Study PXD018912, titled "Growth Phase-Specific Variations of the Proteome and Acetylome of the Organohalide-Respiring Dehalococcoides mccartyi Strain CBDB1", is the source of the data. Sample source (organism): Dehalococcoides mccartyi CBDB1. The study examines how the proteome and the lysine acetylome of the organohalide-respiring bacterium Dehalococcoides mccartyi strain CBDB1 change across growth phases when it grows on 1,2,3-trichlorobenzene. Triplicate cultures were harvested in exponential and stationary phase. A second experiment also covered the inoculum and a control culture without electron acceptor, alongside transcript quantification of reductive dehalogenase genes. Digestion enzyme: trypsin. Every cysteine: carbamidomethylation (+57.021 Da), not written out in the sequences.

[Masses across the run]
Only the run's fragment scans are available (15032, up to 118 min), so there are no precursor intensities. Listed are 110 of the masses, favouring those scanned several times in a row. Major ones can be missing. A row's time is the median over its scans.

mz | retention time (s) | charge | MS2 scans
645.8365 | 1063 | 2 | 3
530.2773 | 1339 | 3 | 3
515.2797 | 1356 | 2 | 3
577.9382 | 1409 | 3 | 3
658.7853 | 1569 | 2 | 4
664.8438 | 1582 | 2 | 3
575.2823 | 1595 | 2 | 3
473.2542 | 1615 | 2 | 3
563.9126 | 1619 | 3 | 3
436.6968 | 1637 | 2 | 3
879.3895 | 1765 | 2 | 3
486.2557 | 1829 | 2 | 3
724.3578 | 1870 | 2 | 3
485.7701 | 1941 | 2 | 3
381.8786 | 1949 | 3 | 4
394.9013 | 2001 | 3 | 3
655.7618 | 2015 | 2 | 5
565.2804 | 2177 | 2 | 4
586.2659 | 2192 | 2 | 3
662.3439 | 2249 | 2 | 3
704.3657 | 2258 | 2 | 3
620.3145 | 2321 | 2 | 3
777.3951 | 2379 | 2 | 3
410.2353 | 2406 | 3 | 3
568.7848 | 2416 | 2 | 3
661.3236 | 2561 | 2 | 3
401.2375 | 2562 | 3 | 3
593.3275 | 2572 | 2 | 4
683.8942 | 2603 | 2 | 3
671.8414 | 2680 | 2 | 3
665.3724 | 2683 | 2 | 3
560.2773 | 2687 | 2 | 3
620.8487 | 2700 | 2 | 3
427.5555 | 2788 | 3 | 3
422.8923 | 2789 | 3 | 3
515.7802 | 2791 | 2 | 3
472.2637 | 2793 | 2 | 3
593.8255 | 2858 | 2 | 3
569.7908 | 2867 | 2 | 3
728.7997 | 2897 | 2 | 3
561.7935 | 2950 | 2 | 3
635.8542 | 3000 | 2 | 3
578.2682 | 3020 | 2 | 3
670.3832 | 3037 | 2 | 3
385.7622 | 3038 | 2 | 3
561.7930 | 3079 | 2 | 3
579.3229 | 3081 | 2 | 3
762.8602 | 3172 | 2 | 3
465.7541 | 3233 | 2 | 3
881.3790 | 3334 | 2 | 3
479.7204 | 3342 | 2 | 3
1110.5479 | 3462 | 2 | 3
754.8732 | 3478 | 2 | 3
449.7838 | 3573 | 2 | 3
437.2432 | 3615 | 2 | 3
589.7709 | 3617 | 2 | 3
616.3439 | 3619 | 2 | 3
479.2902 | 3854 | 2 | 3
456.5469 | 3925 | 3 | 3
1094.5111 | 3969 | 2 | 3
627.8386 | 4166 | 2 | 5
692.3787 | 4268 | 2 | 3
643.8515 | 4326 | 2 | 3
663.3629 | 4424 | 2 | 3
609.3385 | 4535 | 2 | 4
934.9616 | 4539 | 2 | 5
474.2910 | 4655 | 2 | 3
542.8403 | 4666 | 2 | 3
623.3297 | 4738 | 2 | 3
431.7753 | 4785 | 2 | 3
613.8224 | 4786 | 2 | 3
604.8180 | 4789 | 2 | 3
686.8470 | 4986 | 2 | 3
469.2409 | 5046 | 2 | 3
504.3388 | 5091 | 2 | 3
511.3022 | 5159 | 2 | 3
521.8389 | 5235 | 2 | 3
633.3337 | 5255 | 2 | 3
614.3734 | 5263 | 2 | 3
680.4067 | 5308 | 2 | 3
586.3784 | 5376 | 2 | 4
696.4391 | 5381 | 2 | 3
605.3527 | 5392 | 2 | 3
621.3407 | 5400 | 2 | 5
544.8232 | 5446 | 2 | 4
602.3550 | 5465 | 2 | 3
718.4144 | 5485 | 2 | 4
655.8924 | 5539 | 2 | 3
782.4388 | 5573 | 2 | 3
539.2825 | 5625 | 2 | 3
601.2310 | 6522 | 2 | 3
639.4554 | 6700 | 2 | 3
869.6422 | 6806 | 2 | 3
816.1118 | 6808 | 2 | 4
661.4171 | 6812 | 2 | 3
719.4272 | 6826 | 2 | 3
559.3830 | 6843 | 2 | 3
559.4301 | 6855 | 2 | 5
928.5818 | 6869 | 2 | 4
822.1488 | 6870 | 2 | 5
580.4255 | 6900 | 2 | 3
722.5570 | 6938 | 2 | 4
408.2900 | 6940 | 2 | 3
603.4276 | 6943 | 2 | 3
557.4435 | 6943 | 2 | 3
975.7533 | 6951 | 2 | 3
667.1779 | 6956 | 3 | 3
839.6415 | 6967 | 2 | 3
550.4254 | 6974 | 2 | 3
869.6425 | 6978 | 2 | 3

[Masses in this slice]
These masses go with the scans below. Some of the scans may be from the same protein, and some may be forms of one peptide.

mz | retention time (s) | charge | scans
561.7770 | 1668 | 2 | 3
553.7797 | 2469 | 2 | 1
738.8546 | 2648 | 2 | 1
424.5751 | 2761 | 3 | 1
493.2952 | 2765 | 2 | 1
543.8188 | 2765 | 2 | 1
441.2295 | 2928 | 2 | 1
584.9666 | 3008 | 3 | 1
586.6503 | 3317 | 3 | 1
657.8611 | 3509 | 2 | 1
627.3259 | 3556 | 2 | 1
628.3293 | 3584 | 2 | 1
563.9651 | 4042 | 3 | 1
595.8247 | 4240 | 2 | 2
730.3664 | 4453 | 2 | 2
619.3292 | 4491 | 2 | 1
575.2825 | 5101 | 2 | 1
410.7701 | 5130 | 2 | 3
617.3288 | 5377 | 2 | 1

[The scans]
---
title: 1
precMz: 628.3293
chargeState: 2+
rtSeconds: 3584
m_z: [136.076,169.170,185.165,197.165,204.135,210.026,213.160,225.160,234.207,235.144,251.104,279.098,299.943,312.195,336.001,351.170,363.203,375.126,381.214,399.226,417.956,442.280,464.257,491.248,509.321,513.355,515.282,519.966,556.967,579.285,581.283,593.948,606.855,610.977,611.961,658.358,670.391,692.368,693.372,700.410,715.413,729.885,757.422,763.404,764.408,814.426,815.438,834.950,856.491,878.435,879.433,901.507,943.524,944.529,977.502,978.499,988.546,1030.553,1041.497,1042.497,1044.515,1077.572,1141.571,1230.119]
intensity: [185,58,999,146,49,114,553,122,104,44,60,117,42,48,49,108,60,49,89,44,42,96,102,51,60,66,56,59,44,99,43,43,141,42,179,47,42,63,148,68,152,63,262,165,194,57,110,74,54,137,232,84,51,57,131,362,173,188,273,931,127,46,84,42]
Interpretation: IVYDAIDIM[Oxidation]GK picked at isotope +2
Conf.: secure, 99%
Competing matches: n/a
Fragment ions:
- 136.08: Y immonium
- 185.17: a2
- 204.14: y2
- 213.16: b2
- 351.17: y3
- 464.26: y4
- 491.25: b4
- 515.28: y5-64
- 579.29: y5
- 692.37: y6
- 693.37: y6 M+1
- 763.40: y7
- 764.41: y7 M+1
- 878.44: y8
- 879.43: y8 M+1
- 977.50: y9-64
- 978.50: y9-64 M+1
- 1041.50: y9
- 1042.50: y9 M+1

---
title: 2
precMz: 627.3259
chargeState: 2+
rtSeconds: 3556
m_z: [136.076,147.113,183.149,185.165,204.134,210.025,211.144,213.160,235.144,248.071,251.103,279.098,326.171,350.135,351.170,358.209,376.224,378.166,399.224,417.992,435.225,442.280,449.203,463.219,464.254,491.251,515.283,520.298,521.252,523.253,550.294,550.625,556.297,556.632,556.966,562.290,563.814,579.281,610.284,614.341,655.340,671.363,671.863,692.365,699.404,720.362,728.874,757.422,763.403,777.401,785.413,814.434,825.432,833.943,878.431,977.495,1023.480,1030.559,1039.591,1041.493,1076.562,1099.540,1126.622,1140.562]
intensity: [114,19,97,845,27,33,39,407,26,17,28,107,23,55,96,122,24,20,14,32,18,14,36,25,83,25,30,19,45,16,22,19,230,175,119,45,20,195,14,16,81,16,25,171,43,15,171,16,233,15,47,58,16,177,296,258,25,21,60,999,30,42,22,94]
Interpretation: IVYDAIDIM[Oxidation]GK
Conf.: secure, 99%
Competing matches: n/a
Fragment ions:
- 136.08: Y immonium
- 147.11: y1
- 185.17: a2
- 204.13: y2
- 213.16: b2
- 251.10: internal-YD-28
- 279.10: internal-YD
- 350.14: internal-YDA
- 351.17: y3
- 358.21: b3-18
- 376.22: b3
- 378.17: internal-VYD
- 449.20: internal-VYDA
- 463.22: internal-YDAI
- 464.25: y4
- 491.25: b4
- 515.28: y5-64
- 521.25: y9(2+)
- 562.29: b5
- 579.28: y5
- 692.37: y6
- 699.40: y7-64
- 763.40: y7
- 814.43: y8-64
- 878.43: y8
- 977.50: y9-64
- 1023.48: y9-18
- 1041.49: y9
- 1076.56: y10-64
- 1140.56: y10

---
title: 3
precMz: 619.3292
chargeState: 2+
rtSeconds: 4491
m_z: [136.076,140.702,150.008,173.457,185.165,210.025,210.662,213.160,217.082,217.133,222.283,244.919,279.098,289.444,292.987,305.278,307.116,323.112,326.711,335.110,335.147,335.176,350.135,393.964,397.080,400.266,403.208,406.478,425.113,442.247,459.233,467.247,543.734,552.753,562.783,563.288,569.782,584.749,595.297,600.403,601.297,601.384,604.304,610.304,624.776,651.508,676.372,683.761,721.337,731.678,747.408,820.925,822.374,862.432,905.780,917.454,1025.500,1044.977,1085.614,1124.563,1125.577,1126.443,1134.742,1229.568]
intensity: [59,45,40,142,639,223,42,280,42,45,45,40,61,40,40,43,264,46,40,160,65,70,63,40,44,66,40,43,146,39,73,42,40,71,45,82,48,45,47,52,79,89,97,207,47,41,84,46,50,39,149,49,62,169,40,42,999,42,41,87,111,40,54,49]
Compared with scan 2, the neutral mass is about 15.99 Da lighter. Recurring here: scan 2's b2. Moved by the same mass: scan 2's y3 to 335.18, y5 to 563.29, y6 to 676.37, y7 to 747.41, y8 to 862.43.
Interpretation: IVYDAIDIMGK
Conf.: secure, 99%
Competing matches: n/a
Fragment ions:
- 136.08: Y immonium
- 185.17: a2
- 213.16: b2
- 279.10: internal-YD
- 335.18: y3
- 350.14: internal-YDA
- 562.78: y10(2+)
- 563.29: y5
- 676.37: y6
- 747.41: y7
- 862.43: y8
- 1025.50: y9
- 1124.56: y10

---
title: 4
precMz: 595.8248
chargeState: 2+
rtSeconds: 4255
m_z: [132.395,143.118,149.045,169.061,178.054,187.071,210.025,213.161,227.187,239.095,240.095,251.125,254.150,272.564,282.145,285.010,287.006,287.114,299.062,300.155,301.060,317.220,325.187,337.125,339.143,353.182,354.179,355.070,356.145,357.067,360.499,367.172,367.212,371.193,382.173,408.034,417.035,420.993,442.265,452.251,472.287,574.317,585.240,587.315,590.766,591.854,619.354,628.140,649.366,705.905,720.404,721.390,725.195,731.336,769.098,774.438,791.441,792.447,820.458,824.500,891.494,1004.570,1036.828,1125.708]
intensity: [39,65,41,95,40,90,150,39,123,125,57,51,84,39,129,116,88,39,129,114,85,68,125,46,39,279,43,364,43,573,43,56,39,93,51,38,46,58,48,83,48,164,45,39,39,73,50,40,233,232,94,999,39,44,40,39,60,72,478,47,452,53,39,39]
Interpretation: EGLAVFEQGLK
Conf.: secure, 99%
Competing matches: n/a
Fragment ions:
- 169.06: b2-18
- 187.07: b2
- 282.15: b3-18
- 300.16: b3
- 317.22: y3
- 353.18: b4-18
- 371.19: b4
- 452.25: b5-18
- 574.32: y5
- 587.32: parent-17(2+)
- 721.39: y6
- 820.46: y7
- 891.49: y8
- 1004.57: y9

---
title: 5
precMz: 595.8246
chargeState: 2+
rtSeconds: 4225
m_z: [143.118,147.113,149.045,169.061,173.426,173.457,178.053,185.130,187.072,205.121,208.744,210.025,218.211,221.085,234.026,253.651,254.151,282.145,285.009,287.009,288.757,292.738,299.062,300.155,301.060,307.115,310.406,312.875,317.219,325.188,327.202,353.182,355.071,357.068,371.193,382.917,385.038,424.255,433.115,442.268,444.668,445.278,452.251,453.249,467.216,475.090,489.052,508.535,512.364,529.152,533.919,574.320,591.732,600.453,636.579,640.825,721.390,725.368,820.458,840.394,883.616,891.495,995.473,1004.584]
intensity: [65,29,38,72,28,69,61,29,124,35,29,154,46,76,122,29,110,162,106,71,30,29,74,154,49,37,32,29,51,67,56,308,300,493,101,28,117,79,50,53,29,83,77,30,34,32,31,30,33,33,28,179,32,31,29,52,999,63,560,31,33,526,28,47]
The same precursor as scan 4. The peaks in common include that scan's b3, b4, y3, y5, y6, y7, y8 and y9.
Interpretation: EGLAVFEQGLK
Conf.: secure, 99%
Competing matches: n/a
Fragment ions:
- 147.11: y1
- 169.06: b2-18
- 185.13: internal-LA
- 187.07: b2
- 282.15: b3-18
- 300.16: b3
- 317.22: y3
- 353.18: b4-18
- 371.19: b4
- 445.28: y4
- 452.25: b5-18
- 574.32: y5
- 721.39: y6
- 820.46: y7
- 891.50: y8
- 1004.58: y9

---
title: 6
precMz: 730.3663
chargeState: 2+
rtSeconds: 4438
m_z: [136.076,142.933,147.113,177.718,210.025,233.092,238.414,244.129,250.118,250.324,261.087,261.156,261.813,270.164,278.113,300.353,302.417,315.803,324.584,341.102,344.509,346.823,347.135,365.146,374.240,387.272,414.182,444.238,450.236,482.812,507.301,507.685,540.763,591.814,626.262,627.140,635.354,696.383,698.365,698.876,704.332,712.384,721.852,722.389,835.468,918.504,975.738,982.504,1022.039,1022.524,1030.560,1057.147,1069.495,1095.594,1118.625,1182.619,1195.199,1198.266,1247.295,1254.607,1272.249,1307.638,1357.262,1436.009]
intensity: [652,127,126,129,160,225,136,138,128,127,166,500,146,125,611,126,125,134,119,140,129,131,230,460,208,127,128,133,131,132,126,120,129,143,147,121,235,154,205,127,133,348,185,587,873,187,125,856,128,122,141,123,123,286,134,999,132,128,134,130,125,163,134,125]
Interpretation: YNSLM[Oxidation]LSNFINK
Conf.: secure, 99%
Competing matches: n/a
Fragment ions:
- 136.08: Y immonium
- 147.11: y1
- 244.13: y2-17
- 250.12: a2
- 261.09: b2-17
- 261.16: y2
- 278.11: b2
- 347.14: b3-18
- 365.15: b3
- 374.24: y3
- 591.81: y10(2+)
- 635.35: y5
- 698.37: parent-64(2+)
- 721.85: parent-17(2+)
- 722.39: y6
- 835.47: y7
- 918.50: y8-64
- 982.50: y8
- 1095.59: y9
- 1118.63: y10-64
- 1182.62: y10

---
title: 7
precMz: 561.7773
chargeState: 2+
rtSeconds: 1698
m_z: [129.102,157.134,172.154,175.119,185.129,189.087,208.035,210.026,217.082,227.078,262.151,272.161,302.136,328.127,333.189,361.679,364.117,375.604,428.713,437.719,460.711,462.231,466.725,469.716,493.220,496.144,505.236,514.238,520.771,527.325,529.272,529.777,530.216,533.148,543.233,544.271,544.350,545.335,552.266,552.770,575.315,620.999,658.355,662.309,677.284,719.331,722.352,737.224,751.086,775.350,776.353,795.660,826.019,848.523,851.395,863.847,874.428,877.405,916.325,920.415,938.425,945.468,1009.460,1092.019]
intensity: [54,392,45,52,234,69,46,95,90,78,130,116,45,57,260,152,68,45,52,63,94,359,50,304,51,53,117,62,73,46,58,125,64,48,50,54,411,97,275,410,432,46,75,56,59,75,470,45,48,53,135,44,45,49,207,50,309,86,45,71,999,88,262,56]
Interpretation: LASEM[Oxidation]LEASR
Conf.: secure, 99%
Competing matches: n/a
Fragment ions:
- 157.13: a2
- 175.12: y1
- 185.13: b2
- 189.09: internal-SE-28
- 217.08: internal-SE
- 262.15: y2
- 272.16: b3
- 333.19: y3
- 361.68: y6(2+)
- 364.12: internal-SEM[Oxidation]
- 437.72: y8-64(2+)
- 460.71: y8-18(2+)
- 462.23: y4
- 469.72: y8(2+)
- 505.24: y9(2+)
- 529.78: parent-64(2+)
- 552.77: parent-18(2+)
- 575.32: y5
- 658.36: y6-64
- 722.35: y6
- 851.40: y7
- 874.43: y8-64
- 920.42: y8-18
- 938.43: y8
- 945.47: y9-64
- 1009.46: y9

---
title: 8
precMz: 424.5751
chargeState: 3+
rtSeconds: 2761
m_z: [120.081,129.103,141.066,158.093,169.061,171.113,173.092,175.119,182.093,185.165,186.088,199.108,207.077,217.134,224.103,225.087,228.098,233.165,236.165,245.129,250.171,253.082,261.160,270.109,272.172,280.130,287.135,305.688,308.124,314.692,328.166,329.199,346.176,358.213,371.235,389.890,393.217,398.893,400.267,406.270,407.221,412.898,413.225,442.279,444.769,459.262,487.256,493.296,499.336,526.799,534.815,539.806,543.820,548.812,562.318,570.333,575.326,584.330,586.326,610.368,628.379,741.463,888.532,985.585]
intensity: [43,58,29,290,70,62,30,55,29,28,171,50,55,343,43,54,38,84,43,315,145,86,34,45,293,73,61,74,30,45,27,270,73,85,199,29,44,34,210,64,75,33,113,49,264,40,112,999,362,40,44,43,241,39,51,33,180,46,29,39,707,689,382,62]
Interpretation: NATPFIEVKPR
Conf.: secure, 99%
Competing matches: n/a
Fragment ions:
- 120.08: F immonium
- 158.09: a2
- 169.06: b2-17
- 171.11: internal-TP-28
- 173.09: internal-AT
- 175.12: y1
- 186.09: b2
- 199.11: internal-TP
- 217.13: internal-PF-28
- 233.17: internal-FI-28
- 245.13: internal-PF
- 250.17: y4(2+)
- 261.16: internal-FI
- 270.11: b3-17
- 272.17: y2
- 287.14: b3
- 305.69: y5-18(2+)
- 314.69: y5(2+)
- 328.17: internal-TPF-18
- 329.20: y8(3+)
- 346.18: internal-TPF
- 358.21: internal-PFI
- 371.24: y6(2+)
- 400.27: y3
- 444.77: y7(2+)
- 459.26: internal-TPFI
- 487.26: internal-PFIE
- 493.30: y8(2+)
- 499.34: y4
- 534.82: y9-18(2+)
- 543.82: y9(2+)
- 570.33: y10-18(2+)
- 586.33: internal-PFIEV
- 610.37: y5-18
- 628.38: y5
- 741.46: y6
- 888.53: y7
- 985.59: y8

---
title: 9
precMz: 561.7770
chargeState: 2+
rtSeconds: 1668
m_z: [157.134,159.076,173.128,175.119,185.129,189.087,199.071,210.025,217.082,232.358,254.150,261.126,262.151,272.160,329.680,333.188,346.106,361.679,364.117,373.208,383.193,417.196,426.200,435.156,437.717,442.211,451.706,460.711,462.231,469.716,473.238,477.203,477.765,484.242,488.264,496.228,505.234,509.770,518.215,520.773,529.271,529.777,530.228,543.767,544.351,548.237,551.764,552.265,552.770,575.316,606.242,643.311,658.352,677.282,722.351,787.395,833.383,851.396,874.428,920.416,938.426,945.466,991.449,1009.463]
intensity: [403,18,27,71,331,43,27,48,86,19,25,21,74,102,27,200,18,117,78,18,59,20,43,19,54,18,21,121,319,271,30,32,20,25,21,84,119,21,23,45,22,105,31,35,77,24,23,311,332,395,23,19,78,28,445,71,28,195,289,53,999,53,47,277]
The same precursor as scan 7. Recurring here: scan 7's y5, y6, y6(2+), y7, y8, y8(2+), y9 and y9(2+).
Interpretation: LASEM[Oxidation]LEASR
Conf.: secure, 99%
Competing matches: n/a
Fragment ions:
- 157.13: a2
- 159.08: internal-AS
- 175.12: y1
- 185.13: b2
- 189.09: internal-SE-28
- 199.07: internal-SE-18
- 217.08: internal-SE
- 254.15: b3-18
- 261.13: internal-M[Oxidation]L
- 262.15: y2
- 272.16: b3
- 329.68: y6-64(2+)
- 333.19: y3
- 346.11: internal-SEM[Oxidation]-18
- 361.68: y6(2+)
- 364.12: internal-SEM[Oxidation]
- 383.19: b4-18
- 417.20: y7-18(2+)
- 426.20: y7(2+)
- 435.16: internal-ASEM[Oxidation]
- 437.72: y8-64(2+)
- 460.71: y8-18(2+)
- 462.23: y4
- 469.72: y8(2+)
- 473.24: y9-64(2+)
- 477.20: internal-SEM[Oxidation]L
- 484.24: b5-64
- 496.23: y9-18(2+)
- 505.23: y9(2+)
- 529.78: parent-64(2+)
- 530.23: b5-18
- 548.24: b5
- 552.77: parent-18(2+)
- 575.32: y5
- 643.31: b6-18
- 658.35: y6-64
- 722.35: y6
- 787.40: y7-64
- 833.38: y7-18
- 851.40: y7
- 874.43: y8-64
- 920.42: y8-18
- 938.43: y8
- 945.47: y9-64
- 991.45: y9-18
- 1009.46: y9

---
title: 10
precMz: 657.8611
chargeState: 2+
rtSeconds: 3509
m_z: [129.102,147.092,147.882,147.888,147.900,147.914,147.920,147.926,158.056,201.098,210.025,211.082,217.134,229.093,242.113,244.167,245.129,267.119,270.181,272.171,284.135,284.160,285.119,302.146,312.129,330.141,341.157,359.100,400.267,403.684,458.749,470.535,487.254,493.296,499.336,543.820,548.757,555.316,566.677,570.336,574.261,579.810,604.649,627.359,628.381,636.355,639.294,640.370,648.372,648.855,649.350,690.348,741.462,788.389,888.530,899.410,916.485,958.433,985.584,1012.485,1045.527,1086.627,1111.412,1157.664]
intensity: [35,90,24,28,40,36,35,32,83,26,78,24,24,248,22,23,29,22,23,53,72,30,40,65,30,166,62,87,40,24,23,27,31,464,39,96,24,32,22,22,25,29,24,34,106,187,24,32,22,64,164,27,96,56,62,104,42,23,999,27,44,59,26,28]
Against scan 8, the neutral mass is about 43.00 Da heavier. Recurring here: scan 8's y3, y4, y5, y6, y7, y8, y8(2+) and y9(2+). Moved by the same mass: that scan's b2 to 229.09, b3 to 330.14.
Interpretation: [Carbamyl]-NATPFIEVKPR
Conf.: probable, 85%
Competing matches: n/a
Fragment ions:
- 158.06: b1
- 201.10: a2
- 211.08: b2-18
- 217.13: internal-PF-28
- 229.09: b2
- 245.13: internal-PF
- 272.17: y2
- 302.15: a3
- 312.13: b3-18
- 330.14: b3
- 400.27: y3
- 487.25: internal-PFIE
- 493.30: y8(2+)
- 499.34: y4
- 543.82: y9(2+)
- 570.34: y10-18(2+)
- 574.26: b5
- 628.38: y5
- 648.86: parent-18(2+)
- 649.35: parent-17(2+)
- 741.46: y6
- 888.53: y7
- 985.58: y8
- 1086.63: y9
- 1157.66: y10

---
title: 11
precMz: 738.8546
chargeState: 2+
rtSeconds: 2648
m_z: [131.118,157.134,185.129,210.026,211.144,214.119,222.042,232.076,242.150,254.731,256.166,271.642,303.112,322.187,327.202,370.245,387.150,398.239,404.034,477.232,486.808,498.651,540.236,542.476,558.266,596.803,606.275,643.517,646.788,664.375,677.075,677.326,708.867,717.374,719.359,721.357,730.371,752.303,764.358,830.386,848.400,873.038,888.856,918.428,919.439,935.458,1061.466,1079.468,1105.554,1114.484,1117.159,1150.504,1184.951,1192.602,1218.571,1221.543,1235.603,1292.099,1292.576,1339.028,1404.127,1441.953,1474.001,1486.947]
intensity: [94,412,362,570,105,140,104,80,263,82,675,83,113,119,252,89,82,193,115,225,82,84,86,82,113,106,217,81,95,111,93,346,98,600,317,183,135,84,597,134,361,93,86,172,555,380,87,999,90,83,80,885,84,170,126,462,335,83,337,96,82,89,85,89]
Interpretation: ALAAACAEIENSEK
Conf.: secure, 99%
Competing matches: n/a
Fragment ions:
- 157.13: a2
- 185.13: b2
- 214.12: internal-AAA
- 232.08: internal-AC
- 256.17: b3
- 303.11: internal-AAC
- 327.20: b4
- 370.25: a5
- 398.24: b5
- 477.23: y4
- 540.24: y9(2+)
- 558.27: b6
- 606.28: y5
- 646.79: y12(2+)
- 719.36: y6
- 830.39: y7-18
- 848.40: y7
- 919.44: y8
- 1061.47: y9-18
- 1079.47: y9
- 1150.50: y10
- 1221.54: y11
- 1292.58: y12

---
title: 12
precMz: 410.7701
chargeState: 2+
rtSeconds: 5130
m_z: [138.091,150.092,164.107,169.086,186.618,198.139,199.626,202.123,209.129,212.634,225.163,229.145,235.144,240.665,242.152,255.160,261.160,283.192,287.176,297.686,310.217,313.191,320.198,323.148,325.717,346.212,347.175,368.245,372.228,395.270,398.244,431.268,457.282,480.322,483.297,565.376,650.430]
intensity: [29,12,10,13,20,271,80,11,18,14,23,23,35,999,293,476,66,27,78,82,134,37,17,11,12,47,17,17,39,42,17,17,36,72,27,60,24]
Interpretation: not identified

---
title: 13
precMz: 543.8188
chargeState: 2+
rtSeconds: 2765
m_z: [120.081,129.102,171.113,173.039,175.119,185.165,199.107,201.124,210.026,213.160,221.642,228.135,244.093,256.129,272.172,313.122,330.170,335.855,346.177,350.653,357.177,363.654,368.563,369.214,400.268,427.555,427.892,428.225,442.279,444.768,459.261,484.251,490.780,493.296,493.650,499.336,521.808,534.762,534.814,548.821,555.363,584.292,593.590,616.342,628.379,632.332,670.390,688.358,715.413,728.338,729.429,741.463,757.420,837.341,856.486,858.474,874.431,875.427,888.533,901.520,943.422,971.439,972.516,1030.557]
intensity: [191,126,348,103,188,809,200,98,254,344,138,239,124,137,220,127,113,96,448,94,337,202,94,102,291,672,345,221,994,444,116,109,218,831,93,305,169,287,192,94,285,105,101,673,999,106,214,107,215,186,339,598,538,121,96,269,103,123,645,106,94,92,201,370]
Against scan 8, this peptide measures about 185.08 Da lighter. The peaks in common include scan 8's y2, y3, y4, y5, y6, y7, y7(2+) and y8(2+).
Interpretation: TPFIEVKPR
Conf.: secure, 99%
Competing matches: n/a
Fragment ions:
- 120.08: F immonium
- 171.11: a2
- 175.12: y1
- 199.11: b2
- 272.17: y2
- 346.18: b3
- 400.27: y3
- 444.77: y7(2+)
- 459.26: b4
- 493.30: y8(2+)
- 499.34: y4
- 534.81: parent-18(2+)
- 628.38: y5
- 741.46: y6
- 888.53: y7

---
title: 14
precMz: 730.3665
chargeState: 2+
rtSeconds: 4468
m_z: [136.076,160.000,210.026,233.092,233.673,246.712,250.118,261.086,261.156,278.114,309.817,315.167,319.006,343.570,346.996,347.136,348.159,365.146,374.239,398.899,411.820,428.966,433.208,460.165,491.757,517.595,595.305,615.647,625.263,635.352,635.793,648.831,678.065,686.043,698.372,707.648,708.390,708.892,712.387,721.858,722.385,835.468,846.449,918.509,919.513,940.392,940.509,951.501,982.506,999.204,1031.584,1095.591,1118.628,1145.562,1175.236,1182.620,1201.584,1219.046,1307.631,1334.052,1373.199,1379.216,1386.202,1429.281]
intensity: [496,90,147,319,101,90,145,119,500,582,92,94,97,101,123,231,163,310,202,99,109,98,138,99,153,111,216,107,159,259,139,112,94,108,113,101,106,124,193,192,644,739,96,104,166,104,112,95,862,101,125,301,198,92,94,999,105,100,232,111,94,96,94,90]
Same precursor as scan 6. Recurring here: scan 6's y2, y3, y5, y6, y7, y8, y9 and y10.
Interpretation: YNSLM[Oxidation]LSNFINK
Conf.: secure, 99%
Competing matches: n/a
Fragment ions:
- 136.08: Y immonium
- 250.12: a2
- 261.09: b2-17
- 261.16: y2
- 278.11: b2
- 315.17: internal-NSL
- 347.14: b3-18
- 348.16: internal-SLM[Oxidation]
- 365.15: b3
- 374.24: y3
- 491.76: y8(2+)
- 625.26: b5
- 635.35: y5
- 648.83: y11(2+)
- 698.37: parent-64(2+)
- 721.86: parent-17(2+)
- 722.39: y6
- 835.47: y7
- 918.51: y8-64
- 982.51: y8
- 1031.58: y9-64
- 1095.59: y9
- 1118.63: y10-64
- 1182.62: y10

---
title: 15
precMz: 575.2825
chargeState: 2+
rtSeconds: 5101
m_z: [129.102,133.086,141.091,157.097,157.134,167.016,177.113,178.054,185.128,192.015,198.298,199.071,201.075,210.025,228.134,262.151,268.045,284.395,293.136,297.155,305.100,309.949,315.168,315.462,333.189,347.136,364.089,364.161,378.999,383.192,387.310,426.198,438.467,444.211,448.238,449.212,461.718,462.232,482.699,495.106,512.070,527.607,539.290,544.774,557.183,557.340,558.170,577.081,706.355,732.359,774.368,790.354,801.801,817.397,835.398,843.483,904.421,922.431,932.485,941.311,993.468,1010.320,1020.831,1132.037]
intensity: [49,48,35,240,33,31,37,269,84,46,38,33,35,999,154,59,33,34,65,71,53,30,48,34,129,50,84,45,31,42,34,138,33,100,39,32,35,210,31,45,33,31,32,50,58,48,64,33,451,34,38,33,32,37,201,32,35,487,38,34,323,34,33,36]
Compared with scan 7, the neutral mass is about 27.01 Da heavier. The peaks in common include that scan's y2, y3 and y4.
Interpretation: [Carbamyl]-LASEMLEASR
Conf.: probable, 85%
Competing matches: n/a
Fragment ions:
- 129.10: a1
- 157.10: b1
- 228.13: b2
- 262.15: y2
- 297.16: b3-18
- 315.17: b3
- 333.19: y3
- 426.20: b4-18
- 444.21: b4
- 461.72: y8(2+)
- 462.23: y4
- 706.36: y6
- 835.40: y7
- 904.42: y8-18
- 922.43: y8
- 993.47: y9

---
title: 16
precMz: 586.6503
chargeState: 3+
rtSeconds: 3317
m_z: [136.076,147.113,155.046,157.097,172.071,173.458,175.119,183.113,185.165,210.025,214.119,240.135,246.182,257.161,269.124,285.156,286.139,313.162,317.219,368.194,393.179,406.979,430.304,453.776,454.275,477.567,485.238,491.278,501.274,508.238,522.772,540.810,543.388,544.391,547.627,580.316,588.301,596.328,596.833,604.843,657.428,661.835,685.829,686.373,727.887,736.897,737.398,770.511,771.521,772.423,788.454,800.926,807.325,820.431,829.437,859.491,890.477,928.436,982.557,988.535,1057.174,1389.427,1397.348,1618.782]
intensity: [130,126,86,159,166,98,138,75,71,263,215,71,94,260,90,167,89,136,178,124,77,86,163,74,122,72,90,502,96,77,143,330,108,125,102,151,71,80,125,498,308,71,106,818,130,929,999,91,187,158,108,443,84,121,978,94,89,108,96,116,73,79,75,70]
Interpretation: VGGATYQVPIEVRPDR picked at isotope +1
Conf.: secure, 99%
Competing matches: n/a
Fragment ions:
- 136.08: Y immonium
- 157.10: b2
- 175.12: y1
- 214.12: b3
- 257.16: a4
- 285.16: b4
- 368.19: b5-18
- 393.18: internal-TYQ
- 491.28: y8(2+)
- 540.81: y9(2+)
- 580.32: parent-18(3+)
- 596.33: y10-17(2+)
- 596.83: y10-17(2+) M+1
- 604.84: y10(2+)
- 686.37: y11(2+)
- 727.89: y12-18(2+)
- 736.90: y12(2+)
- 737.40: y12(2+) M+1
- 800.93: y14(2+)
- 820.43: y15-18(2+)
- 829.44: y15(2+)

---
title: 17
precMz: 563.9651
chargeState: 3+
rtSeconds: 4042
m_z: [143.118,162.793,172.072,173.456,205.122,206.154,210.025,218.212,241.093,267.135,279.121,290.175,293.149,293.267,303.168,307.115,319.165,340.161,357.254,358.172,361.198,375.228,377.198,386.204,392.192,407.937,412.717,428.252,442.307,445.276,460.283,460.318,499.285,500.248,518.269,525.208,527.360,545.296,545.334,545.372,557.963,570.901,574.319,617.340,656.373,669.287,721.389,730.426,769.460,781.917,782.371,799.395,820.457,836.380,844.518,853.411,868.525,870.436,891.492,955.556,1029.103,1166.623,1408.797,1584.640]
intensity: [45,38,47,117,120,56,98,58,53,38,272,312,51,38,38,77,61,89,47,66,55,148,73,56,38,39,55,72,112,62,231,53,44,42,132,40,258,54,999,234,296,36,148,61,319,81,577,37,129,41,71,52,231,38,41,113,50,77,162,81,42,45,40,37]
Relative to scan 4, this peptide measures about 499.24 Da heavier. Shared peaks include scan 4's y5, y6, y7 and y8. Moved by the same mass: that scan's b3 to 799.40 (b7 here), b4 to 870.44 (b8 here).
Interpretation: QENKEGLAVFEQGLK
Conf.: probable, 90%
Competing matches: n/a
Fragment ions:
- 361.20: y6(2+)
- 428.25: y4-17
- 445.28: y4
- 500.25: b4
- 557.96: parent-18(3+)
- 574.32: y5
- 669.29: b6-17
- 721.39: y6
- 782.37: b7-17
- 799.40: b7
- 820.46: y7
- 853.41: b8-17
- 870.44: b8
- 891.49: y8

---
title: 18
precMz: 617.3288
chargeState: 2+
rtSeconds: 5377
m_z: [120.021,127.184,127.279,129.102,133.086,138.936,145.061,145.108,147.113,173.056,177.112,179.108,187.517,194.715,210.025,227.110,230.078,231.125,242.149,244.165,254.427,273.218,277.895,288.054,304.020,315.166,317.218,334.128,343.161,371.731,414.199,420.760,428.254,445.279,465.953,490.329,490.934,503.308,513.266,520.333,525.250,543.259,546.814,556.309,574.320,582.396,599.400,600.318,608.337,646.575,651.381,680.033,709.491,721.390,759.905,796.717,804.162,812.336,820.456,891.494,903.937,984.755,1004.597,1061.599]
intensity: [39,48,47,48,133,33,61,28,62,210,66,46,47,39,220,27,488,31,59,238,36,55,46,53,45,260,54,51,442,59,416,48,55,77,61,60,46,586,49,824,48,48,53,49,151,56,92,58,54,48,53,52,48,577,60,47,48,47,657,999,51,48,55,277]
Compared with scan 4, this peptide measures about 43.01 Da heavier. Recurring here: that scan's y3, y5, y6, y7 and y8. Moved by the same mass: scan 4's b2 to 230.08, b3 to 343.16, b4 to 414.20.
Interpretation: [Carbamyl]-EGLAVFEQGLK
Conf.: probable, 90%
Competing matches: n/a
Fragment ions:
- 129.10: y1-18
- 145.06: a1
- 147.11: y1
- 173.06: b1
- 230.08: b2
- 242.15: internal-GLA
- 315.17: a3
- 317.22: y3
- 343.16: b3
- 414.20: b4
- 428.25: y4-17
- 445.28: y4
- 513.27: b5
- 556.31: y5-18
- 574.32: y5
- 721.39: y6
- 820.46: y7
- 891.49: y8
- 1061.60: y10

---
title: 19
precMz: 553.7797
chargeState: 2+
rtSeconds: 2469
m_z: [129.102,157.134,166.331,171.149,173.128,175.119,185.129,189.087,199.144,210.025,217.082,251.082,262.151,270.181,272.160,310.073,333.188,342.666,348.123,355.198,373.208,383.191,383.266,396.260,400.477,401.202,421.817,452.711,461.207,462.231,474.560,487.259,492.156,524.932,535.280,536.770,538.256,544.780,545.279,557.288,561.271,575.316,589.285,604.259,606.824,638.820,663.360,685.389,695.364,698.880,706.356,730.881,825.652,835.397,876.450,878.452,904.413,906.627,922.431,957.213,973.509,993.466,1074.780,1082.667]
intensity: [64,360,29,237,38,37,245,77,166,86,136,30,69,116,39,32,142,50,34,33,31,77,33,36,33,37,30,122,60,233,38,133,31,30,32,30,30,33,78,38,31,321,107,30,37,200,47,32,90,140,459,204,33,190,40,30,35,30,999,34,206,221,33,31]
Against scan 9, the neutral mass is about 15.99 Da lighter. The peaks in common include scan 9's b2, b3, y1, y2, y3, y4 and y5. Shifted by that mass: that scan's y6 to 706.36, y7 to 835.40, y8 to 922.43, y9 to 993.47.
Interpretation: LASEMLEASR
Conf.: secure, 99%
Competing matches: n/a
Fragment ions:
- 157.13: a2
- 175.12: y1
- 185.13: b2
- 189.09: internal-SE-28
- 217.08: internal-SE
- 262.15: y2
- 272.16: b3
- 333.19: y3
- 348.12: internal-SEM
- 373.21: a4
- 383.19: b4-18
- 401.20: b4
- 452.71: y8-18(2+)
- 461.21: internal-SEML
- 462.23: y4
- 575.32: y5
- 706.36: y6
- 835.40: y7
- 904.41: y8-18
- 922.43: y8
- 993.47: y9

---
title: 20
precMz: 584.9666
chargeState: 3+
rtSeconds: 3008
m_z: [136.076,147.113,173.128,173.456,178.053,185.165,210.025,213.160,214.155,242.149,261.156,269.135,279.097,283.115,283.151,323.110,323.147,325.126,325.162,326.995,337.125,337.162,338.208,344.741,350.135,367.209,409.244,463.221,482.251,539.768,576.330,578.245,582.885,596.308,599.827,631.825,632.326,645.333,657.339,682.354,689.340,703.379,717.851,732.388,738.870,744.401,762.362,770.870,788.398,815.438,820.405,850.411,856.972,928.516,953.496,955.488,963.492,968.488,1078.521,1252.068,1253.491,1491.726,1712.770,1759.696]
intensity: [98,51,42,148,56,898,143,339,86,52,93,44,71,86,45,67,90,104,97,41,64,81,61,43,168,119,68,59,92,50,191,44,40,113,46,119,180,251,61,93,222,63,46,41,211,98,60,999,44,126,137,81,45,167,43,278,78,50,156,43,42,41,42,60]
Against scan 2, the neutral mass is about 499.24 Da heavier. Recurring here: scan 2's b2 and y1. Moved by the same mass, divided by the ion's charge: that scan's y2 to 703.38 (y6 here), y3 to 850.41 (y7 here), y4 to 963.49 (y8 here), y5 to 1078.52 (y9 here), y9(2+) to 770.87 (y13(2+) here).
Interpretation: IVYDAIDIM[Oxidation]GKQENK
Conf.: secure, 99%
Competing matches: n/a
Fragment ions:
- 136.08: Y immonium
- 147.11: y1
- 185.17: a2
- 213.16: b2
- 261.16: y2
- 279.10: internal-YD
- 350.14: internal-YDA
- 463.22: internal-YDAI
- 482.25: y8(2+)
- 539.77: y9(2+)
- 596.31: y10(2+)
- 599.83: y11-64(2+)
- 631.83: y11(2+)
- 632.33: y11(2+) M+1
- 657.34: y12-64(2+)
- 682.35: b12(2+)
- 689.34: y12(2+)
- 703.38: y6
- 738.87: y13-64(2+)
- 762.36: y13-17(2+)
- 770.87: y13(2+)
- 820.41: y14(2+)
- 850.41: y7
- 963.49: y8
- 1078.52: y9
Likely interfering peptide: QIIAVGGNLER, charge 2, m/z 585.34; its peaks: b2 242.15, y6 645.33, y7 744.40, y8 815.44, y9 928.52

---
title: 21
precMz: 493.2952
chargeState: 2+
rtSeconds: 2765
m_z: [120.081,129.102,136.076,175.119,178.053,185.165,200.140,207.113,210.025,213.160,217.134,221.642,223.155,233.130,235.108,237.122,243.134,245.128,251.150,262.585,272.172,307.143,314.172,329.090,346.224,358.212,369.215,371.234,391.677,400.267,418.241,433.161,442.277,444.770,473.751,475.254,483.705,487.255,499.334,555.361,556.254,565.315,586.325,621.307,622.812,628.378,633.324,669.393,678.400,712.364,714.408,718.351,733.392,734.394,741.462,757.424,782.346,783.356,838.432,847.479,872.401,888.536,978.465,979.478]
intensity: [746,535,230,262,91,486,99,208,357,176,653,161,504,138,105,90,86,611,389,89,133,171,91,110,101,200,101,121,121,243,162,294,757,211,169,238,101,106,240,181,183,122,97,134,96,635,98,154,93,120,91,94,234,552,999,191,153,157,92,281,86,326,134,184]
Against scan 13, this peptide measures about 101.05 Da lighter. Shared peaks include scan 13's y1, y2, y3, y4, y5, y6, y7 and y7(2+). Shifted by that mass: that scan's b3 to 245.13 (b2 here), b4 to 358.21 (b3 here).
Interpretation: PFIEVKPR
Conf.: secure, 99%
Competing matches: n/a
Fragment ions:
- 120.08: F immonium
- 175.12: y1
- 217.13: a2
- 245.13: b2
- 272.17: y2
- 358.21: b3
- 371.23: y6(2+)
- 400.27: y3
- 444.77: y7(2+)
- 487.26: b4
- 499.33: y4
- 586.33: b5
- 628.38: y5
- 741.46: y6
- 888.54: y7

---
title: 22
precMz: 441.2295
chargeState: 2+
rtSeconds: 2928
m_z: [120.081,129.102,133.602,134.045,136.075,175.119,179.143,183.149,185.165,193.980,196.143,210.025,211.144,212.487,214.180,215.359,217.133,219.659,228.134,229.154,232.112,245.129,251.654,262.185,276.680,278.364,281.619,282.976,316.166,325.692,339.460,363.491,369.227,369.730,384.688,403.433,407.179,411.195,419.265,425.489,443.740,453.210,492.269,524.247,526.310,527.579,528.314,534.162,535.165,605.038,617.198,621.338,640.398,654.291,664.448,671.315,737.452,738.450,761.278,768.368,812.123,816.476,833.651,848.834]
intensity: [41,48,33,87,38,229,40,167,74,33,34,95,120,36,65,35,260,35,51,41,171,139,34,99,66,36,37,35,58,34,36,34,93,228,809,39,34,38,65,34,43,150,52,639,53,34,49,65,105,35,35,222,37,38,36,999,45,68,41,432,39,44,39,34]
Interpretation: LPFAYDR
Conf.: secure, 98%
Competing matches: n/a
Fragment ions:
- 120.08: F immonium
- 136.08: Y immonium
- 175.12: y1
- 183.15: a2
- 211.14: b2
- 217.13: internal-PF-28
- 245.13: internal-PF
- 316.17: internal-PFA
- 384.69: y6(2+)
- 453.21: y3
- 524.25: y4
- 654.29: y5-17
- 671.32: y5
- 768.37: y6

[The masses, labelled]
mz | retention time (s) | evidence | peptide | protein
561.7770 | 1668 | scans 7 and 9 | LASEM[Oxidation]LEASR | rpsG
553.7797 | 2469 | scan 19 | LASEMLEASR | rpsG
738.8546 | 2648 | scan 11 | ALAAACAEIENSEK | Mannosyl-3-phosphoglycerate phosphatase (A0A916P5G2)
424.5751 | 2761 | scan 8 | NATPFIEVKPR | rpsG
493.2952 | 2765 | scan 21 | PFIEVKPR | rpsG
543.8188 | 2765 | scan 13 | TPFIEVKPR | rpsG
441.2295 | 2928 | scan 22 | LPFAYDR | Mannosyl-3-phosphoglycerate phosphatase (A0A916P5G2)
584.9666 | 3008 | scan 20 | IVYDAIDIM[Oxidation]GKQENK | rpsG
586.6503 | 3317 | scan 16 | VGGATYQVPIEVRPDR picked at isotope +1 | rpsG
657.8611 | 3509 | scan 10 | [Carbamyl]-NATPFIEVKPR | rpsG
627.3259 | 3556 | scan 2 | IVYDAIDIM[Oxidation]GK | rpsG
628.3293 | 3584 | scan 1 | IVYDAIDIM[Oxidation]GK picked at isotope +2 | rpsG
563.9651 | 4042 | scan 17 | QENKEGLAVFEQGLK | rpsG
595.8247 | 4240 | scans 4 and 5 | EGLAVFEQGLK | rpsG
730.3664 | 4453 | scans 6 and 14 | YNSLM[Oxidation]LSNFINK | rpsG
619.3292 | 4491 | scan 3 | IVYDAIDIMGK | rpsG
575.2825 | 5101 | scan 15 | [Carbamyl]-LASEMLEASR | rpsG
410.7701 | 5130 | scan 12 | unlabelled | -
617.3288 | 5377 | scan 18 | [Carbamyl]-EGLAVFEQGLK | rpsG

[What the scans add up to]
- Scans 1, 2, 3, 4, 5, 6, 7, 8, 9, 10, 13, 14, 15, 16, 17, 18, 19, 20 and 21: 10 peptides of Small ribosomal subunit protein uS7 (rpsG, Q3ZZM7). These scans cover residues 18-29, 42-78, 80-95 and 120-129 of its 156 residues.
- Scans 11 and 22: 2 peptides of Mannosyl-3-phosphoglycerate phosphatase (cbdbA1314, A0A916P5G2). These scans cover residues 493-499 and 523-536 of its 694 residues.